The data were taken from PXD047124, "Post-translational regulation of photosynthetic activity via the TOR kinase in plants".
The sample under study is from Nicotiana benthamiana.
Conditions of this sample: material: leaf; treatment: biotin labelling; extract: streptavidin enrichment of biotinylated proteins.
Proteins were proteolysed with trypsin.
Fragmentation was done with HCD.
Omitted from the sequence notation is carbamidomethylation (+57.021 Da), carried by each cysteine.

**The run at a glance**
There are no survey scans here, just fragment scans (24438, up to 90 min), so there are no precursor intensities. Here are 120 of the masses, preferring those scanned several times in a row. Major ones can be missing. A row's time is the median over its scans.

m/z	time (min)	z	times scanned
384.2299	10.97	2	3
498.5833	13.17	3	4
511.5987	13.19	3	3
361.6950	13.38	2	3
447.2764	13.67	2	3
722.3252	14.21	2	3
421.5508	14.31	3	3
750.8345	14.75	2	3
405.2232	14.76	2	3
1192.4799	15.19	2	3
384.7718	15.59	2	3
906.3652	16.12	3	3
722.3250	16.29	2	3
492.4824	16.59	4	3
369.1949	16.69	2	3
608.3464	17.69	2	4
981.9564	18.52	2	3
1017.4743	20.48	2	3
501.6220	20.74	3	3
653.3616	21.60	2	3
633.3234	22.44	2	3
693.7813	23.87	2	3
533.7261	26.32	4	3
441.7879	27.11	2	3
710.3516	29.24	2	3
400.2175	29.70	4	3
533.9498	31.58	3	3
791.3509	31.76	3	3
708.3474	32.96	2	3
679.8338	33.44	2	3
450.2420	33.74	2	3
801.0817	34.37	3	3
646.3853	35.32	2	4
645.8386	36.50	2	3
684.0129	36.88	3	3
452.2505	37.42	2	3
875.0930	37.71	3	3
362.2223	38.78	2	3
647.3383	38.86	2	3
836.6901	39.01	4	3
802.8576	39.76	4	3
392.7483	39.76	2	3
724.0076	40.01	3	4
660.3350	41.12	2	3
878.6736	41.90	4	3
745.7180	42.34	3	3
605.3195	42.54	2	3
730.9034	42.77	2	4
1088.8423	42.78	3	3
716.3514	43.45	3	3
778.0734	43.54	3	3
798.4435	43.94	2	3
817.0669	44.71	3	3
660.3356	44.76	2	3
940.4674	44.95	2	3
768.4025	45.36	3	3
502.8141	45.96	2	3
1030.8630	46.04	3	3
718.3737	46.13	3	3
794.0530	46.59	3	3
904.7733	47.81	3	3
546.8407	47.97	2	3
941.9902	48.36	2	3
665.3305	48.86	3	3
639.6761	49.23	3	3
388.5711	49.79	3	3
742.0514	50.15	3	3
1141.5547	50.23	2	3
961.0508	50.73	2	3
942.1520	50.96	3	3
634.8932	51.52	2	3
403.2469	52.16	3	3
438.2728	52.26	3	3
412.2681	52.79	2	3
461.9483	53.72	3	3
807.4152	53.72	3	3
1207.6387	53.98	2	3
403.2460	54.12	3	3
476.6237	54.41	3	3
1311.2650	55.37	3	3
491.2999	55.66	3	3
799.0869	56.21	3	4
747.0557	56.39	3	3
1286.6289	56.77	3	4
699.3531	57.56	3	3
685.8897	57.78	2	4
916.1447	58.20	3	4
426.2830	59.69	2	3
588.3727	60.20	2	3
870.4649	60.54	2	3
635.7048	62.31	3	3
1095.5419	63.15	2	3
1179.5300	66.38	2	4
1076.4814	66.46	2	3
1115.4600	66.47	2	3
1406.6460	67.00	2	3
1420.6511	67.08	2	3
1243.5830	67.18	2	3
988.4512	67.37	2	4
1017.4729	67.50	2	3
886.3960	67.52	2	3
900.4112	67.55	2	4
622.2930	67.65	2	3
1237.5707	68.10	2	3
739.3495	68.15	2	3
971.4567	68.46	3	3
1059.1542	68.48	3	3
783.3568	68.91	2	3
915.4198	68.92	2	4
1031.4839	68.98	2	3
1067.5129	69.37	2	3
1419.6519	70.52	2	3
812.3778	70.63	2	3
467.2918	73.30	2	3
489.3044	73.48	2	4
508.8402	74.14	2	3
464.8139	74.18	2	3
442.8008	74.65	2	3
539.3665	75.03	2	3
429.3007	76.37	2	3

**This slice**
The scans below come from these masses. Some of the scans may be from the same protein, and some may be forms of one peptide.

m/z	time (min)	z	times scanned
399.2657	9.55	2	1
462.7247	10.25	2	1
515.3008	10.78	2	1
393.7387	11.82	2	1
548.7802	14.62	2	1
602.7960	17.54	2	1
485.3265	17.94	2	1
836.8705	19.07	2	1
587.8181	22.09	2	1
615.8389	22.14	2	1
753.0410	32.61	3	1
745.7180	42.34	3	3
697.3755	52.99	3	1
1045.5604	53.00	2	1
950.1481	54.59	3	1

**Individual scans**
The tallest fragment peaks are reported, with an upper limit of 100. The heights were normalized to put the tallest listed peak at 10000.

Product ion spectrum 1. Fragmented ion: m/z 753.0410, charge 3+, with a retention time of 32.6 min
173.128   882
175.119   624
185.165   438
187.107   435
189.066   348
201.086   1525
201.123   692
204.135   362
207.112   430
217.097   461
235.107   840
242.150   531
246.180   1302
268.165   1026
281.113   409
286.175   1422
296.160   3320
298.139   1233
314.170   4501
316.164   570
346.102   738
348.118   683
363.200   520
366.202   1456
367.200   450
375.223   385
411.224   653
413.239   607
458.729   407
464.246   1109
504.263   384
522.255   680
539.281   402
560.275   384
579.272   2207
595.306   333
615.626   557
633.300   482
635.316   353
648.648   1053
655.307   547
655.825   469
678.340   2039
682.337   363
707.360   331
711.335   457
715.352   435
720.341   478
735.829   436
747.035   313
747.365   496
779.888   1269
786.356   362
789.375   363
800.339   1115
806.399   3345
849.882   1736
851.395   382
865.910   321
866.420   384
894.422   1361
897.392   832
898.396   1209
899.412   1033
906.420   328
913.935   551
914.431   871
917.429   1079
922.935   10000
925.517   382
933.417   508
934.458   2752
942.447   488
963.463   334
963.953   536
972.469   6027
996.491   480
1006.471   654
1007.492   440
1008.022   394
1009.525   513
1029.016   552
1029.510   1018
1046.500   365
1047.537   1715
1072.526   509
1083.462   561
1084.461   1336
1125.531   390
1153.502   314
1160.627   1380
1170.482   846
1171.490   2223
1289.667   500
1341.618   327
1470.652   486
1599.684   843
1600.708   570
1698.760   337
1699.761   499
Ions assigned: 173.128 [internal-SL-28] | 201.086 [b(2)] | 201.123 [internal-SL] | 246.180 [y(2)] | 286.175 [a(3)] | 296.160 [b(3)-18] | 314.170 [b(3)] | 375.223 [y(3)] | 413.239 [b(4)] | 504.263 [y(4)] | 633.300 [y(5)] | 648.648 [y(17)^3] | 715.352 [y(19)^3] | 720.341 [y(6)] | 747.035 [precursor-18^3] | 747.365 [precursor-17^3] | 779.888 [y(12)^2] | 865.910 [y(14)^2] | 894.422 [y(15)^2] | 913.935 [y(16)-18^2] | 914.431 [y(16)-17^2] | 922.935 [y(16)^2] | 933.417 [b(17)-17^2] | 963.463 [y(17)-18^2] | 963.953 [y(17)-17^2] | 972.469 [y(17)^2] | 996.491 [y(8)] | 1006.471 [b(18)^2] | 1029.016 [y(18)^2] | 1029.510 [y(18)^2 isotope] | 1072.526 [y(19)^2]
First choice: [Acetyl]-ASLVGGGDKYRDYLSEEEVK, probability 0.99
Protein: Pathogen-related protein-like (LOC107828189, A0A1S4DBY7, Nicotiana tabacum)
Probable second peptide in the scan: FSVSGEGEGDATYGK [z=2] - 204.135 [y(2)] | 235.107 [b(2)] | 367.200 [y(3)] | 539.281 [y(5)] | 897.392 [y(9)] | 1083.462 [y(11)] | 1170.482 [y(12)]

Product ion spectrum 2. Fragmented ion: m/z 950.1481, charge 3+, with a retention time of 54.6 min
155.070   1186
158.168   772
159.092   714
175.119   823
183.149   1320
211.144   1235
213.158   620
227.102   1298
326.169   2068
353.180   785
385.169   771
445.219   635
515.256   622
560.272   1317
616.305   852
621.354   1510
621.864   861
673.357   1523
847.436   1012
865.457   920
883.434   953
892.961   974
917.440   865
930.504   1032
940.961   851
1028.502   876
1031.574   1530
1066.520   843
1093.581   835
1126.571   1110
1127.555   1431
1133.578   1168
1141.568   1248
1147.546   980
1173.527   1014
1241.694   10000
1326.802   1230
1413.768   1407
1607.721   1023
Ions assigned: 183.149 [internal-PL-28] | 211.144 [internal-PL] | 213.158 [internal-VL] | 227.102 [internal-PE] | 326.169 [internal-PEV] | 560.272 [b(5)] | 621.354 [y(11)^2] | 673.357 [b(6)] | 847.436 [b(8)] | 892.961 [y(17)-18^2] | 930.504 [y(8)] | 1028.502 [b(10)-18] | 1031.574 [y(9)] | 1241.694 [y(11)] | 1413.768 [y(13)] | 1607.721 [b(16)]
First choice: FSPEVLSSAQNAGM[Oxidation]ATPLTEVIDDVLK, probability 0.90
Protein: phosphomevalonate kinase (LOC104216953, A0A1U7VBJ0, Nicotiana sylvestris)

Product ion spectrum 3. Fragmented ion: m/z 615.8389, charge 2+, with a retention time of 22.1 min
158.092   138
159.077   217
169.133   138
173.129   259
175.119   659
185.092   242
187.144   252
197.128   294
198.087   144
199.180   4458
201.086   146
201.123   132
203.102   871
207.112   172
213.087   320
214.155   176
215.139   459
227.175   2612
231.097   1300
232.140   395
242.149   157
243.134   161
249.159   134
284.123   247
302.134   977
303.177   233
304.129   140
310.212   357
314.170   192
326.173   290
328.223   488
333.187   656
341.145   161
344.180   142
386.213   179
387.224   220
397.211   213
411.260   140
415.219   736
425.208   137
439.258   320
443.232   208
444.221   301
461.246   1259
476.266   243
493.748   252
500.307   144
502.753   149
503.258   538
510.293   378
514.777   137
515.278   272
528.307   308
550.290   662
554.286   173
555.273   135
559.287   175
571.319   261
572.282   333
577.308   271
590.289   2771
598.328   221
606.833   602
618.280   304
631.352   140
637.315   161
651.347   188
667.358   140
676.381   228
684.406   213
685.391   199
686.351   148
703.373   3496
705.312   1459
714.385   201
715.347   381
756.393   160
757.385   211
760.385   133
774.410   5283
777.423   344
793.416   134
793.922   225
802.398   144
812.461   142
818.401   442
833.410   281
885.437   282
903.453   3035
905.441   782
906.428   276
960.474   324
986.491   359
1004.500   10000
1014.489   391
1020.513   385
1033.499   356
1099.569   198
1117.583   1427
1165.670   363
Ions assigned: 158.092 [y(1)-17] | 159.077 [internal-TG] | 175.119 [y(1)] | 187.144 [internal-LT-28] | 197.128 [internal-LT-18] | 199.180 [a(2)] | 201.086 [internal-EA] | 203.102 [internal-TE-28] | 213.087 [internal-TE-18] | 215.139 [internal-LT] | 227.175 [b(2)] | 231.097 [internal-TE] | 232.140 [y(2)] | 243.134 [internal-LE] | 284.123 [internal-TEA-18] | 302.134 [internal-TEA] | 310.212 [b(3)-18] | 314.170 [internal-EAL] | 326.173 [internal-LTE-18] | 328.223 [b(3)] | 333.187 [y(3)] | 344.180 [internal-LTE] | 415.219 [internal-LTEA] | 439.258 [b(4)-18] | 443.232 [y(4)-18] | 444.221 [y(4)-17] | 461.246 [y(4)] | 493.748 [y(9)-18^2] | 500.307 [a(5)] | 502.753 [y(9)^2] | 510.293 [b(5)-18] | 528.307 [b(5)] | 550.290 [y(10)-18^2] | 572.282 [y(5)-18] | 590.289 [y(5)] | 606.833 [precursor-18^2] | 686.351 [y(6)-17] | 703.373 [y(6)] | 756.393 [y(7)-18] | 757.385 [y(7)-17] | 774.410 [y(7)] | 885.437 [y(8)-18] | 903.453 [y(8)] | 986.491 [y(9)-18] | 1004.500 [y(9)] | 1099.569 [y(10)-18] | 1117.583 [y(10)]
First choice: ILTEALEQTGR, probability 0.99
Protein: Superoxide dismutase copper chaperone (LOC104219749, A0A1U7VLA2, Nicotiana sylvestris)

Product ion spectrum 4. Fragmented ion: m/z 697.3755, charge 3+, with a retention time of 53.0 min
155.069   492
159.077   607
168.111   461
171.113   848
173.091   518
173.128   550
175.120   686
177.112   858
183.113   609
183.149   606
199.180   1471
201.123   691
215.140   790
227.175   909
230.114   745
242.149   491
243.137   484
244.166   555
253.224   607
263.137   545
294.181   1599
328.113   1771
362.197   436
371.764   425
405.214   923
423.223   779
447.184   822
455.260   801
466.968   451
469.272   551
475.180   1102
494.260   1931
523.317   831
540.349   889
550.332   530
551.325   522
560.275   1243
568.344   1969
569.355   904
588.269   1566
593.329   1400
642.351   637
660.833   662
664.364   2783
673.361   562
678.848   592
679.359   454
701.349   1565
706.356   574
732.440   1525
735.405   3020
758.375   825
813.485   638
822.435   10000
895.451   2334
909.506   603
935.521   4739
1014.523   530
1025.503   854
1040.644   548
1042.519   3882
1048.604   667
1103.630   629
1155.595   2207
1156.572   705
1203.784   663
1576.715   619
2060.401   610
Ions assigned: 159.077 [internal-SA] | 171.113 [internal-IG] | 173.128 [internal-IS-28] | 183.113 [internal-IS-18] | 199.180 [a(2)] | 201.123 [internal-IS] | 227.175 [b(2)] | 230.114 [internal-SAA] | 242.149 [internal-AAV] | 294.181 [y(2)] | 328.113 [internal-PDD] | 405.214 [y(3)-18] | 423.223 [y(3)] | 469.272 [b(5)] | 475.180 [internal-PDDF] | 494.260 [y(4)] | 540.349 [a(6)] | 550.332 [b(6)-18] | 568.344 [b(6)] | 588.269 [internal-PDDFL] | 593.329 [y(5)] | 664.364 [y(6)] | 701.349 [internal-PDDFLI] | 735.405 [y(7)] | 822.435 [y(8)] | 895.451 [b(9)] | 935.521 [y(9)] | 1014.523 [a(10)] | 1042.519 [b(10)] | 1048.604 [y(10)] | 1155.595 [b(11)]
First choice: LIGQGVPDDFLISAAVAEFK, probability 0.99
Protein: Superoxide dismutase copper chaperone (LOC104219749, A0A1U7VLA2, Nicotiana sylvestris)

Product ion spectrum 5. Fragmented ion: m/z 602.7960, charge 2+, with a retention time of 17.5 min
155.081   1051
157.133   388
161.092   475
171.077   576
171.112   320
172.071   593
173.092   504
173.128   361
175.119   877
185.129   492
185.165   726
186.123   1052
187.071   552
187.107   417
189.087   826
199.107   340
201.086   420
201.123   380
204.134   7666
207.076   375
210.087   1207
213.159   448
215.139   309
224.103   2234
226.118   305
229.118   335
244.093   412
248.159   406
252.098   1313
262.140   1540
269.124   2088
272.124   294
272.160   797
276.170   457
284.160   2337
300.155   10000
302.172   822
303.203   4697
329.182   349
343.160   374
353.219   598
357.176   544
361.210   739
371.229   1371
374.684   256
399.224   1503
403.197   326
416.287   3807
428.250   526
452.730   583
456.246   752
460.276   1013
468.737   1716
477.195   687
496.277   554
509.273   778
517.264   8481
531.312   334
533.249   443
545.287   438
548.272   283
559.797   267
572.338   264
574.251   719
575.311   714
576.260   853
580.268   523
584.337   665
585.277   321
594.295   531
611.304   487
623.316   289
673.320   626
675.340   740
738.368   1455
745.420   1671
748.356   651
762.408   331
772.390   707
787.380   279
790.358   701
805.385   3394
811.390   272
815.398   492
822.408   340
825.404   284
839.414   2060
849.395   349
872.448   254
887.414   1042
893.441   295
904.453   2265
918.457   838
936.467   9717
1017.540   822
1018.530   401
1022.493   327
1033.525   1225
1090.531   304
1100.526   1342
Ions assigned: 172.071 [b(2)] | 252.098 [b(3)-17] | 262.140 [y(2)] | 269.124 [b(3)] | 361.210 [y(3)] | 460.276 [y(4)] | 468.737 [y(8)^2] | 477.195 [internal-PTYD] | 517.264 [y(9)^2] | 574.251 [internal-PPTYD] | 673.320 [internal-PPTYDV] | 675.340 [internal-PTYDVV] | 738.368 [y(6)] | 839.414 [y(7)] | 918.457 [y(8)-18] | 936.467 [y(8)] | 1033.525 [y(9)]
First choice: NGPPTYDVVDK, probability 0.99
Protein: Pathogen-related protein-like (LOC107828189, A0A1S4DBY7, Nicotiana tabacum)
Probable second peptide in the scan: STLVGHDTFTK [z=2] - 189.087 [b(2)] | 248.159 [y(2)] | 302.172 [b(3)] | 496.277 [y(4)] | 611.304 [y(5)] | 805.385 [y(7)] | 811.390 [b(8)] | 904.453 [y(8)] | 1017.540 [y(9)]

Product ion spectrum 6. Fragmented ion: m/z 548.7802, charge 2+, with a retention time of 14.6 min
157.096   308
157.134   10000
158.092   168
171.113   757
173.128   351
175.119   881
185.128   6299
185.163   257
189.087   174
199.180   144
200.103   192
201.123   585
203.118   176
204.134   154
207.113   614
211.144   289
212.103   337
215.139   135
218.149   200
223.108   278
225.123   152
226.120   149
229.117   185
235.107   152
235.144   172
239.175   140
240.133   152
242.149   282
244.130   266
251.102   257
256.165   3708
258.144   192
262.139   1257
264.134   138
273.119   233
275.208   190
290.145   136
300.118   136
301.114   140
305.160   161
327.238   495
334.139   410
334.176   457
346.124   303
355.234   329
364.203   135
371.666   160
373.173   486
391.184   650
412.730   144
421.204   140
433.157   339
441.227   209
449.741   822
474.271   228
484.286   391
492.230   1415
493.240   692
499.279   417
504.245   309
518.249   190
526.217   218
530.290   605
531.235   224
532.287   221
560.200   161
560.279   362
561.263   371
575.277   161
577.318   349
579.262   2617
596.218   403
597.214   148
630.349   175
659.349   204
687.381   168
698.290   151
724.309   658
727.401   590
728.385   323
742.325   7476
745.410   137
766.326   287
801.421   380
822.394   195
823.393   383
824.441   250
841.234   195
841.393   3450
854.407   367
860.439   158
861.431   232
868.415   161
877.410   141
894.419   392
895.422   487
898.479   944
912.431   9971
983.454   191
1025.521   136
Ions assigned: 157.134 [a(2)] | 171.113 [internal-AV] | 185.128 [b(2)] | 189.087 [internal-ST] | 223.108 [internal-YS-28] | 244.130 [y(2)-18] | 251.102 [internal-YS] | 256.165 [b(3)] | 262.139 [y(2)] | 327.238 [a(4)] | 334.176 [internal-AVY] | 346.124 [internal-TED] | 355.234 [b(4)] | 371.666 [y(6)^2] | 373.173 [y(3)-18] | 391.184 [y(3)] | 421.204 [y(7)^2] | 433.157 [internal-STED] | 492.230 [y(4)] | 579.262 [y(5)] | 724.309 [y(6)-18] | 742.325 [y(6)] | 841.393 [y(7)] | 894.419 [y(8)-18] | 912.431 [y(8)] | 1025.521 [y(9)]
First choice: AIAVYSTEDK, probability 0.99
Protein: Superoxide dismutase copper chaperone (LOC104219749, A0A1U7VLA2, Nicotiana sylvestris)

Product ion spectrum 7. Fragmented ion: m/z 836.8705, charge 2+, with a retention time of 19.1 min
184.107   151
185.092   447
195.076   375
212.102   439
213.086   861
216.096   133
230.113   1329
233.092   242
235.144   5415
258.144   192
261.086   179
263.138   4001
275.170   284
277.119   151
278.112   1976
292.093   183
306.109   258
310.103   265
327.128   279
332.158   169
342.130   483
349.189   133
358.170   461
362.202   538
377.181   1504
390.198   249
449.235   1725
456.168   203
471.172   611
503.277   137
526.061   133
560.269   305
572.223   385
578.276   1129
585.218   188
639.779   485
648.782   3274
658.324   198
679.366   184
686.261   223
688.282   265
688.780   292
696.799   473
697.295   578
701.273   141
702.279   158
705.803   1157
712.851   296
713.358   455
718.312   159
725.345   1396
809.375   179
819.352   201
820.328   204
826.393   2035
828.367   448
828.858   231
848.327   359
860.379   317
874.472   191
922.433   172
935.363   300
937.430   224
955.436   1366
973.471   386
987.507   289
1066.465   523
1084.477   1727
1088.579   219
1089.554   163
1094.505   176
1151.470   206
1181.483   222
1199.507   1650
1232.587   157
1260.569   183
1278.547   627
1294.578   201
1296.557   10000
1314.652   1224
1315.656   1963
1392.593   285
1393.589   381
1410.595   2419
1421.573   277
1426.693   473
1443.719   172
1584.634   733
Ions assigned: 184.107 [internal-NP-28] | 185.092 [internal-PD-28] | 212.102 [internal-NP] | 213.086 [internal-PD] | 216.096 [internal-SQ] | 235.144 [a(2)] | 258.144 [y(2)-17] | 263.138 [b(2)] | 275.170 [y(2)] | 277.119 [internal-FE] | 278.112 [internal-YN] | 327.128 [internal-NPD] | 342.130 [internal-PDE] | 349.189 [a(3)] | 362.202 [y(3)] | 377.181 [b(3)] | 449.235 [y(4)] | 456.168 [internal-NPDE] | 471.172 [internal-PDEE] | 560.269 [y(5)-18] | 572.223 [internal-PDEET] | 578.276 [y(5)] | 639.779 [y(11)-18^2] | 648.782 [y(11)^2] | 696.799 [y(12)-18^2] | 697.295 [y(12)-17^2] | 701.273 [b(6)-17] | 705.803 [y(12)^2] | 725.345 [y(6)] | 826.393 [y(7)] | 937.430 [y(8)-18] | 955.436 [y(8)] | 1066.465 [y(9)-18] | 1084.477 [y(9)] | 1181.483 [y(10)-18] | 1199.507 [y(10)] | 1278.547 [y(11)-18] | 1296.557 [y(11)] | 1392.593 [y(12)-18] | 1393.589 [y(12)-18 isotope] | 1410.595 [y(12)]
First choice: VYNPDEETFESSQK, probability 0.99
Protein: Pathogen-related protein-like (LOC107828189, A0A1S4DBY7, Nicotiana tabacum)

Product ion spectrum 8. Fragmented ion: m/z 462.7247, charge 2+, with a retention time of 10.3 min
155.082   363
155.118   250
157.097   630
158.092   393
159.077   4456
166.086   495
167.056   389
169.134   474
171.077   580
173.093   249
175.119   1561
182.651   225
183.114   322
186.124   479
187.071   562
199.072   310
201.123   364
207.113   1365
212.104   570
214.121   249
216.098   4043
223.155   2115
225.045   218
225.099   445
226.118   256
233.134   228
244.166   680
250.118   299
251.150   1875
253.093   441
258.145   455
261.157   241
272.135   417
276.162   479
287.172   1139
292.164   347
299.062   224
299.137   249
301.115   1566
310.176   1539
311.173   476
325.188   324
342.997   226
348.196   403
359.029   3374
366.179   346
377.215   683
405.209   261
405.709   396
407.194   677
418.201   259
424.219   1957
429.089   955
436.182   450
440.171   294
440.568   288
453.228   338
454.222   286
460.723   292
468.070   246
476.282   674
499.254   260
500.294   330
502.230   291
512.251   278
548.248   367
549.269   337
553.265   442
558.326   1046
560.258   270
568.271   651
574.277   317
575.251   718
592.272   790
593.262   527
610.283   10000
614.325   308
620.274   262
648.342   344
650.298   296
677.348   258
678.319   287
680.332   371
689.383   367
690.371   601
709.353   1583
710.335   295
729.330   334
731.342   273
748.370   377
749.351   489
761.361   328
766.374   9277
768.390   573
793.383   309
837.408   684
Ions assigned: 157.097 [internal-GV] | 159.077 [b(2)] | 187.071 [internal-GE] | 216.098 [b(3)] | 292.164 [y(2)-18] | 301.115 [internal-GEN] | 310.176 [y(2)] | 407.194 [y(3)-17] | 424.219 [y(3)] | 553.265 [y(4)] | 592.272 [y(5)-18] | 593.262 [y(5)-17] | 610.283 [y(5)] | 709.353 [y(6)] | 749.351 [y(7)-17] | 766.374 [y(7)] | 837.408 [y(8)]
First choice: SAGVGENYK, probability 0.99
Protein: Superoxide dismutase copper chaperone (LOC104219749, A0A1U7VLA2, Nicotiana sylvestris)

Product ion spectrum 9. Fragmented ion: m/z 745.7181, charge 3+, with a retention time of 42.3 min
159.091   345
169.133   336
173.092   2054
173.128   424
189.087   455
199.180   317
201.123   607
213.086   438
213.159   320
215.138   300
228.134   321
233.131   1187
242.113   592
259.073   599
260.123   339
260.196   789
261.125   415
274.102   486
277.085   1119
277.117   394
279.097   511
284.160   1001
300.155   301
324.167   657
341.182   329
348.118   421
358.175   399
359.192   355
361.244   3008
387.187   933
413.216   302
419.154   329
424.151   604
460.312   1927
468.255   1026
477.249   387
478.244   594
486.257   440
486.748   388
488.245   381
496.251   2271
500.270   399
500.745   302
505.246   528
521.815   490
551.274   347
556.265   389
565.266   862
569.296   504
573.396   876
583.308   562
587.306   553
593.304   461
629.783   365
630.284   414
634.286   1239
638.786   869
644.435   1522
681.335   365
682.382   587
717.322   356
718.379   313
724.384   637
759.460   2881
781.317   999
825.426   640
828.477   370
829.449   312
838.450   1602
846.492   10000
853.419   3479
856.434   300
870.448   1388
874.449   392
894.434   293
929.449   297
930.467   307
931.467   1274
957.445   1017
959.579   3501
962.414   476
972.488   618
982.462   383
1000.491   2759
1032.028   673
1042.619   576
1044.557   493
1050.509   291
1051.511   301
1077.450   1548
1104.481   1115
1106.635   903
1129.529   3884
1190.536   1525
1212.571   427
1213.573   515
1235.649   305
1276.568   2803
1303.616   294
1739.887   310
Ions assigned: 173.092 [b(2)] | 173.128 [internal-IS-28] | 201.123 [internal-IS] | 213.159 [internal-IV] | 215.138 [internal-TL] | 242.113 [b(3)-18] | 259.073 [internal-EM[Oxidation]-18] | 260.123 [b(3)] | 260.196 [y(2)] | 261.125 [internal-PY] | 274.102 [internal-SDA] | 277.085 [internal-EM[Oxidation]] | 277.117 [internal-FE] | 300.155 [internal-DAI] | 324.167 [internal-SVH] | 341.182 [b(4)-18] | 358.175 [internal-PPY] | 359.192 [b(4)] | 361.244 [y(3)] | 387.187 [internal-ISDA] | 424.151 [internal-FEM[Oxidation]] | 460.312 [y(4)] | 468.255 [a(5)] | 478.244 [b(5)-18] | 496.251 [b(5)] | 500.745 [b(9)^2] | 505.246 [internal-PPYF] | 556.265 [b(10)-18^2] | 565.266 [b(10)^2] | 573.396 [y(5)] | 593.304 [b(6)] | 629.783 [b(11)-18^2] | 630.284 [b(11)-18^2 isotope] | 634.286 [internal-PPYFE] | 638.786 [b(11)^2] | 644.435 [y(6)] | 724.384 [precursor-64^3] | 759.460 [y(7)] | 781.317 [internal-PPYFEM[Oxidation]] | 825.426 [a(8)] | 828.477 [y(8)-18] | 838.450 [y(15)-64^2] | 846.492 [y(8)] | 853.419 [b(8)] | 870.448 [y(15)^2] | 930.467 [y(16)-17^2] | 959.579 [y(9)] | 972.488 [a(9)] | 1000.491 [b(9)] | 1032.028 [y(18)^2] | 1042.619 [y(10)-64] | 1129.529 [b(10)] | 1212.571 [b(11)-64] | 1213.573 [b(11)-64 isotope] | 1235.649 [y(11)] | 1276.568 [b(11)] | 1739.887 [y(15)]
First choice: TASVHPPYFEM[Oxidation]ISDAIVTLK, probability 0.99
Protein: Histone H1-like (LOC104247469, A0A1U7YSJ5, Nicotiana sylvestris)

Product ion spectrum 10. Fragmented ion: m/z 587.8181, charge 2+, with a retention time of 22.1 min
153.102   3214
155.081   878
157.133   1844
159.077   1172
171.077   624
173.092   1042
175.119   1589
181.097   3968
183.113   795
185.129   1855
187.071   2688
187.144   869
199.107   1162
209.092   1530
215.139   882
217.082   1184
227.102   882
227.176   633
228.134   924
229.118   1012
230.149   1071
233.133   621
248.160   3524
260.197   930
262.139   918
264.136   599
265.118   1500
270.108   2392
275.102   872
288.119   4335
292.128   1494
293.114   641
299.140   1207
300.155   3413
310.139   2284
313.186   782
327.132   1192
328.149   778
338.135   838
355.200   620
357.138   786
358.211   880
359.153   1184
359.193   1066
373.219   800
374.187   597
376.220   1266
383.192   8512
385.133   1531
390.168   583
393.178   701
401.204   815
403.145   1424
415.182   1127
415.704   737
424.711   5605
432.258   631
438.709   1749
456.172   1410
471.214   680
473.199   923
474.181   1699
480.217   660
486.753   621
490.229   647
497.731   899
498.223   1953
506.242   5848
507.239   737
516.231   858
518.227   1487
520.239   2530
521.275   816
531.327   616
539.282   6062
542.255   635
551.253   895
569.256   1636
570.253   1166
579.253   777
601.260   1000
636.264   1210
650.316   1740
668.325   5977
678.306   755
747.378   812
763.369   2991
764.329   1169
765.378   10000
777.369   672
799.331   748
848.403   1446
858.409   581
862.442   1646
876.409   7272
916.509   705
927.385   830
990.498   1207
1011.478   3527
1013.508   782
Ions assigned: 157.133 [a(2)] | 175.119 [y(1)] | 185.129 [b(2)] | 313.186 [b(3)] | 486.753 [y(8)-18^2] | 763.369 [y(6)] | 862.442 [y(7)] | 990.498 [y(8)]
First choice: LAQVNMELTR, probability 0.90
Protein: Superoxide dismutase copper chaperone (LOC104219749, A0A1U7VLA2, Nicotiana sylvestris)

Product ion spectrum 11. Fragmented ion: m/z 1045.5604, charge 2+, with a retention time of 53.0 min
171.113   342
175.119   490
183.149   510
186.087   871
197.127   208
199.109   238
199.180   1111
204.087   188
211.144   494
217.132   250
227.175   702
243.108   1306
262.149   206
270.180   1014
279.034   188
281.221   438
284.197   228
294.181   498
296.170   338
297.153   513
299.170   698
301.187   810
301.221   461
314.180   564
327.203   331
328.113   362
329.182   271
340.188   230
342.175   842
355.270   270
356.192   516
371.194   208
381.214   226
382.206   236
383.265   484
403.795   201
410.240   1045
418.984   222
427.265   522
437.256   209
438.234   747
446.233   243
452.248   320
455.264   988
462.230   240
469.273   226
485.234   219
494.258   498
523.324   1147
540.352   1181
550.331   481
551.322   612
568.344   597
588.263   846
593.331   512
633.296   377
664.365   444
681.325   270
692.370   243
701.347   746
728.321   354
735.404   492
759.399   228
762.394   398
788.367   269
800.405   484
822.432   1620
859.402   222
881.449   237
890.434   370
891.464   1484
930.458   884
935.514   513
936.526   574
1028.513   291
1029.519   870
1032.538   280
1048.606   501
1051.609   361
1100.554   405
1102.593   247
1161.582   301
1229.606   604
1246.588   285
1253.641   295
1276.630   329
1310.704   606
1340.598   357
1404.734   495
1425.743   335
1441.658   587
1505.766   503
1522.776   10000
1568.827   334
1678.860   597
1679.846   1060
The same neutral mass as scan 4, at another charge and at about the same time. Recurring here: that scan's y(2), y(4), y(5), y(6), y(7), y(8), y(9) and y(10).
Ions assigned: 199.180 [a(2)] | 227.175 [b(2)] | 243.108 [internal-GQG] | 284.197 [b(3)] | 294.181 [y(2)] | 299.170 [internal-IGQ] | 328.113 [internal-PDD] | 329.182 [internal-SAAV] | 342.175 [internal-GQGV] | 356.192 [internal-IGQG] | 371.194 [internal-AVAE] | 382.206 [internal-QGVP] | 452.248 [b(5)-17] | 469.273 [b(5)] | 494.258 [y(4)] | 540.352 [a(6)] | 550.331 [b(6)-18] | 551.322 [b(6)-17] | 568.344 [b(6)] | 588.263 [internal-PDDFL] | 593.331 [y(5)] | 664.365 [y(6)] | 701.347 [internal-PDDFLI] | 735.404 [y(7)] | 822.432 [y(8)] | 935.514 [y(9)] | 1048.606 [y(10)] | 1310.704 [y(12)] | 1425.743 [y(13)] | 1505.766 [y(14)-17] | 1522.776 [y(14)] | 1678.860 [y(16)]
First choice: LIGQGVPDDFLISAAVAEFK, probability 0.99
Protein: Superoxide dismutase copper chaperone (LOC104219749, A0A1U7VLA2, Nicotiana sylvestris)

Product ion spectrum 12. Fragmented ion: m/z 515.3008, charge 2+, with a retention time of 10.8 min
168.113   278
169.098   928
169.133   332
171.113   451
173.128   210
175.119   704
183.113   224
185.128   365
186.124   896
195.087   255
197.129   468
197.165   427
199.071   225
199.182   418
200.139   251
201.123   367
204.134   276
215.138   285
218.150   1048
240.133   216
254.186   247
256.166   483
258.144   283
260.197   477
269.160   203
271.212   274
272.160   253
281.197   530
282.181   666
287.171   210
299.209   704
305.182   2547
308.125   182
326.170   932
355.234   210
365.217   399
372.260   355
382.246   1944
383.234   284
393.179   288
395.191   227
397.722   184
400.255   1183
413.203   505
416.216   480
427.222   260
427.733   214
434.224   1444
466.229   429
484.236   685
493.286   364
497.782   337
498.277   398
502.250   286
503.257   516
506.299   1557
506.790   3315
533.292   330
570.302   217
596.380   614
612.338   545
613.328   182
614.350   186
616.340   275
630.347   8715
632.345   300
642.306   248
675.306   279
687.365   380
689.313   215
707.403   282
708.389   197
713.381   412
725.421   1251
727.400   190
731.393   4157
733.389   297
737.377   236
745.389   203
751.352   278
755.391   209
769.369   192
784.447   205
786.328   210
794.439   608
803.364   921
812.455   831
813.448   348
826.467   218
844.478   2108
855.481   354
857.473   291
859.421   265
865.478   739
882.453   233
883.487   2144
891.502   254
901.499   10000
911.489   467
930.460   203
Ions assigned: 168.113 [b(2)-18] | 169.098 [b(2)-17] | 169.133 [internal-PV-28] | 171.113 [internal-GL] | 186.124 [b(2)] | 197.129 [internal-PV] | 200.139 [y(2)-18] | 201.123 [y(2)-17] | 215.138 [internal-LT] | 218.150 [y(2)] | 258.144 [y(5)-18^2] | 271.212 [a(3)] | 272.160 [internal-GLT] | 281.197 [b(3)-18] | 282.181 [b(3)-17] | 287.171 [y(3)-18] | 299.209 [b(3)] | 305.182 [y(3)] | 326.170 [internal-PVE] | 372.260 [a(4)] | 382.246 [b(4)-18] | 397.722 [b(8)-18^2] | 400.255 [b(4)] | 413.203 [internal-PVES] | 416.216 [y(4)-18] | 427.222 [internal-TPVE] | 434.224 [y(4)] | 506.299 [precursor-18^2] | 506.790 [precursor-17^2] | 533.292 [y(5)] | 596.380 [b(6)] | 612.338 [y(6)-18] | 630.347 [y(6)] | 707.403 [b(7)-18] | 708.389 [b(7)-17] | 713.381 [y(7)-18] | 725.421 [b(7)] | 731.393 [y(7)] | 794.439 [b(8)-18] | 812.455 [b(8)] | 826.467 [y(8)-18] | 844.478 [y(8)] | 865.478 [b(9)-18] | 883.487 [b(9)] | 901.499 [y(9)]
First choice: KGLTPVESAK, probability 0.99
Protein: Pathogen-related protein-like (LOC107828189, A0A1S4DBY7, Nicotiana tabacum)

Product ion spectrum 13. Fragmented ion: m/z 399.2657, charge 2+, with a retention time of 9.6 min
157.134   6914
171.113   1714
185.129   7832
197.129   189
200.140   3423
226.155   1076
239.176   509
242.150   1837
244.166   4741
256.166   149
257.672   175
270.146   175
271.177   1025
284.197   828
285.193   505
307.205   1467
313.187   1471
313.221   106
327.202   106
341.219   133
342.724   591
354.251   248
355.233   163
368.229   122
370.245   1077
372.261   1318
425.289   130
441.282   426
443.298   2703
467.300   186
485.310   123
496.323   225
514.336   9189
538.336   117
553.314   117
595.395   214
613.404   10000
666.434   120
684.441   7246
Ions assigned: 157.134 [a(2)] | 171.113 [internal-VA] | 185.129 [b(2)] | 200.140 [internal-AK] | 226.155 [y(2)-18] | 242.150 [internal-VAA] | 244.166 [y(2)] | 257.672 [y(5)^2] | 271.177 [internal-AAK] | 284.197 [b(3)] | 307.205 [y(6)^2] | 354.251 [y(3)-18] | 355.233 [b(4)] | 368.229 [internal-AAKP] | 370.245 [internal-VAAK] | 372.261 [y(3)] | 425.289 [y(4)-18] | 443.298 [y(4)] | 514.336 [y(5)] | 613.404 [y(6)]
First choice: AIVAAKPK, probability 0.75 or IAVAAKPK, probability 0.25
The order of two neighbouring residues is in doubt.
Protein: a variant or close relative of Histone H1-like (LOC104247469, A0A1U7YSJ5, Nicotiana sylvestris), if the peptide is right

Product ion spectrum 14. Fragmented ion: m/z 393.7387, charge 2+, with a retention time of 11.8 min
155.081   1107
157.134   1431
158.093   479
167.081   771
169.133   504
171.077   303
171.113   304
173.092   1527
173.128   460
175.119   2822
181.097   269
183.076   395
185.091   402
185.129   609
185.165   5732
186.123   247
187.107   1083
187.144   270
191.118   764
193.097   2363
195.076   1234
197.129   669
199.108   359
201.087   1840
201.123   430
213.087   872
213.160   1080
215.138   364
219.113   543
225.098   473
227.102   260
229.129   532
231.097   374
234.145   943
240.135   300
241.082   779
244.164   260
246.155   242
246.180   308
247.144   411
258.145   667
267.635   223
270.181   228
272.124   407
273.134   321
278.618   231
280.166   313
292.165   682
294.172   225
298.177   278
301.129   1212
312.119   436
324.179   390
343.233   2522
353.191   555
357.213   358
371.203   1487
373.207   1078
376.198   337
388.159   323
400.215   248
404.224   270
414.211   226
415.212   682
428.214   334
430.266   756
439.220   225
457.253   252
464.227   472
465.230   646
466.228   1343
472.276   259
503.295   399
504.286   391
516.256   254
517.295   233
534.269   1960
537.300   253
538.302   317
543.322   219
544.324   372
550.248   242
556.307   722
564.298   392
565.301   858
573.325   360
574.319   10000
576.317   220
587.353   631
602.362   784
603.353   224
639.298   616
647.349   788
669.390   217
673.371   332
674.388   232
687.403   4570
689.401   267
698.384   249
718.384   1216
Ions assigned: 185.165 [a(2)] | 213.160 [b(2)] | 240.135 [internal-LGS-18] | 246.180 [y(2)] | 258.145 [internal-LGS] | 270.181 [b(3)] | 272.124 [internal-SSP] | 343.233 [y(3)] | 357.213 [b(4)] | 430.266 [y(4)] | 517.295 [y(5)] | 556.307 [y(6)-18] | 574.319 [y(6)] | 669.390 [y(7)-18] | 687.403 [y(7)]
First choice: VLGSSPVK, probability 0.99
Protein: Superoxide dismutase copper chaperone (LOC104219749, A0A1U7VLA2, Nicotiana sylvestris)
Probable second peptide in the scan: EEAEALYHSK [z=3] - 234.145 [y(2)] | 371.203 [y(3)] | 534.269 [y(4)] | 647.349 [y(5)] | 718.384 [y(6)]

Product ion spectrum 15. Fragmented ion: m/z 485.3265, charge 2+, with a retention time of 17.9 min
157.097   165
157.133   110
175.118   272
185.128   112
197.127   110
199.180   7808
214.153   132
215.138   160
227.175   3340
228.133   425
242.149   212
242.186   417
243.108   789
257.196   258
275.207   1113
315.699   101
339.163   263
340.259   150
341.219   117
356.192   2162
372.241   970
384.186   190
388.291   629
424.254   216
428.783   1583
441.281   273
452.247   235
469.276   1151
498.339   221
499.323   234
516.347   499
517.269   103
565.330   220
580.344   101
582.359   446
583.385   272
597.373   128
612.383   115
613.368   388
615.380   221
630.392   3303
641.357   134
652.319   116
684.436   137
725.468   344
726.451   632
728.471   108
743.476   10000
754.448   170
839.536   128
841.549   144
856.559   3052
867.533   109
Ions assigned: 199.180 [a(2)] | 214.153 [internal-QL-28] | 227.175 [b(2)] | 228.133 [internal-LN] | 242.149 [internal-QL] | 242.186 [internal-LK] | 243.108 [internal-NQ] | 257.196 [y(2)-18] | 275.207 [y(2)] | 315.699 [y(5)^2] | 340.259 [b(3)] | 341.219 [internal-LLN] | 356.192 [internal-LNQ] | 372.241 [y(6)^2] | 388.291 [y(3)] | 428.783 [y(7)^2] | 469.276 [internal-LLNQ] | 498.339 [y(4)-18] | 499.323 [y(4)-17] | 516.347 [y(4)] | 565.330 [b(5)-17] | 582.359 [b(5)] | 613.368 [y(5)-17] | 630.392 [y(5)] | 726.451 [y(6)-17] | 743.476 [y(6)] | 839.536 [y(7)-17] | 856.559 [y(7)]
First choice: LLLNQLKK, probability 0.99
Protein: Histone H1-like (LOC104247469, A0A1U7YSJ5, Nicotiana sylvestris)

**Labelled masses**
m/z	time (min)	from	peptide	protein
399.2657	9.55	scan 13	AIVAAKPK (uncertain)	a variant or close relative of Histone H1-like (A0A1U7YSJ5), if the peptide is right
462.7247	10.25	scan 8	SAGVGENYK	Superoxide dismutase copper chaperone (A0A1U7VLA2)
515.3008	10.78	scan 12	KGLTPVESAK	Pathogen-related protein-like (A0A1S4DBY7)
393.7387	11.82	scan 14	VLGSSPVK	Superoxide dismutase copper chaperone (A0A1U7VLA2)
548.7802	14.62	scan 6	AIAVYSTEDK	Superoxide dismutase copper chaperone (A0A1U7VLA2)
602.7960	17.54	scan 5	NGPPTYDVVDK	Pathogen-related protein-like (A0A1S4DBY7)
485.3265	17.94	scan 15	LLLNQLKK	Histone H1-like (A0A1U7YSJ5)
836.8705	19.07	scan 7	VYNPDEETFESSQK	Pathogen-related protein-like (A0A1S4DBY7)
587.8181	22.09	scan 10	LAQVNMELTR	Superoxide dismutase copper chaperone (A0A1U7VLA2)
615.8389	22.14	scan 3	ILTEALEQTGR	Superoxide dismutase copper chaperone (A0A1U7VLA2)
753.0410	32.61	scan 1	[Acetyl]-ASLVGGGDKYRDYLSEEEVK	Pathogen-related protein-like (A0A1S4DBY7)
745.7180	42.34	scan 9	TASVHPPYFEM[Oxidation]ISDAIVTLK	Histone H1-like (A0A1U7YSJ5)
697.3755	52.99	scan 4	LIGQGVPDDFLISAAVAEFK	Superoxide dismutase copper chaperone (A0A1U7VLA2)
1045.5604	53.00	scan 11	LIGQGVPDDFLISAAVAEFK	Superoxide dismutase copper chaperone (A0A1U7VLA2)
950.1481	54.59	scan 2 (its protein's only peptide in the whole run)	FSPEVLSSAQNAGM[Oxidation]ATPLTEVIDDVLK	phosphomevalonate kinase (A0A1U7VBJ0) (rests on one peptide)

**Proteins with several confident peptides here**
- Scans 1, 5, 7 and 12: 4 peptides of Pathogen-related protein-like (LOC107828189, A0A1S4DBY7, Nicotiana tabacum). These scans cover residues 2-21, 27-37, 92-101 and 120-133 of its 234 residues.
- Scans 3, 4, 6, 8, 10, 11 and 14: 6 peptides of Superoxide dismutase copper chaperone (LOC104219749, A0A1U7VLA2, Nicotiana sylvestris). These scans cover residues 136-154, 158-177, 187-196, 266-275 and 288-296 of its 313 residues.
- Scans 9 and 15: 2 peptides of Histone H1-like (LOC104247469, A0A1U7YSJ5, Nicotiana sylvestris). These scans cover residues 53-72 and 100-107 of its 295 residues. Scan 13 may belong here too.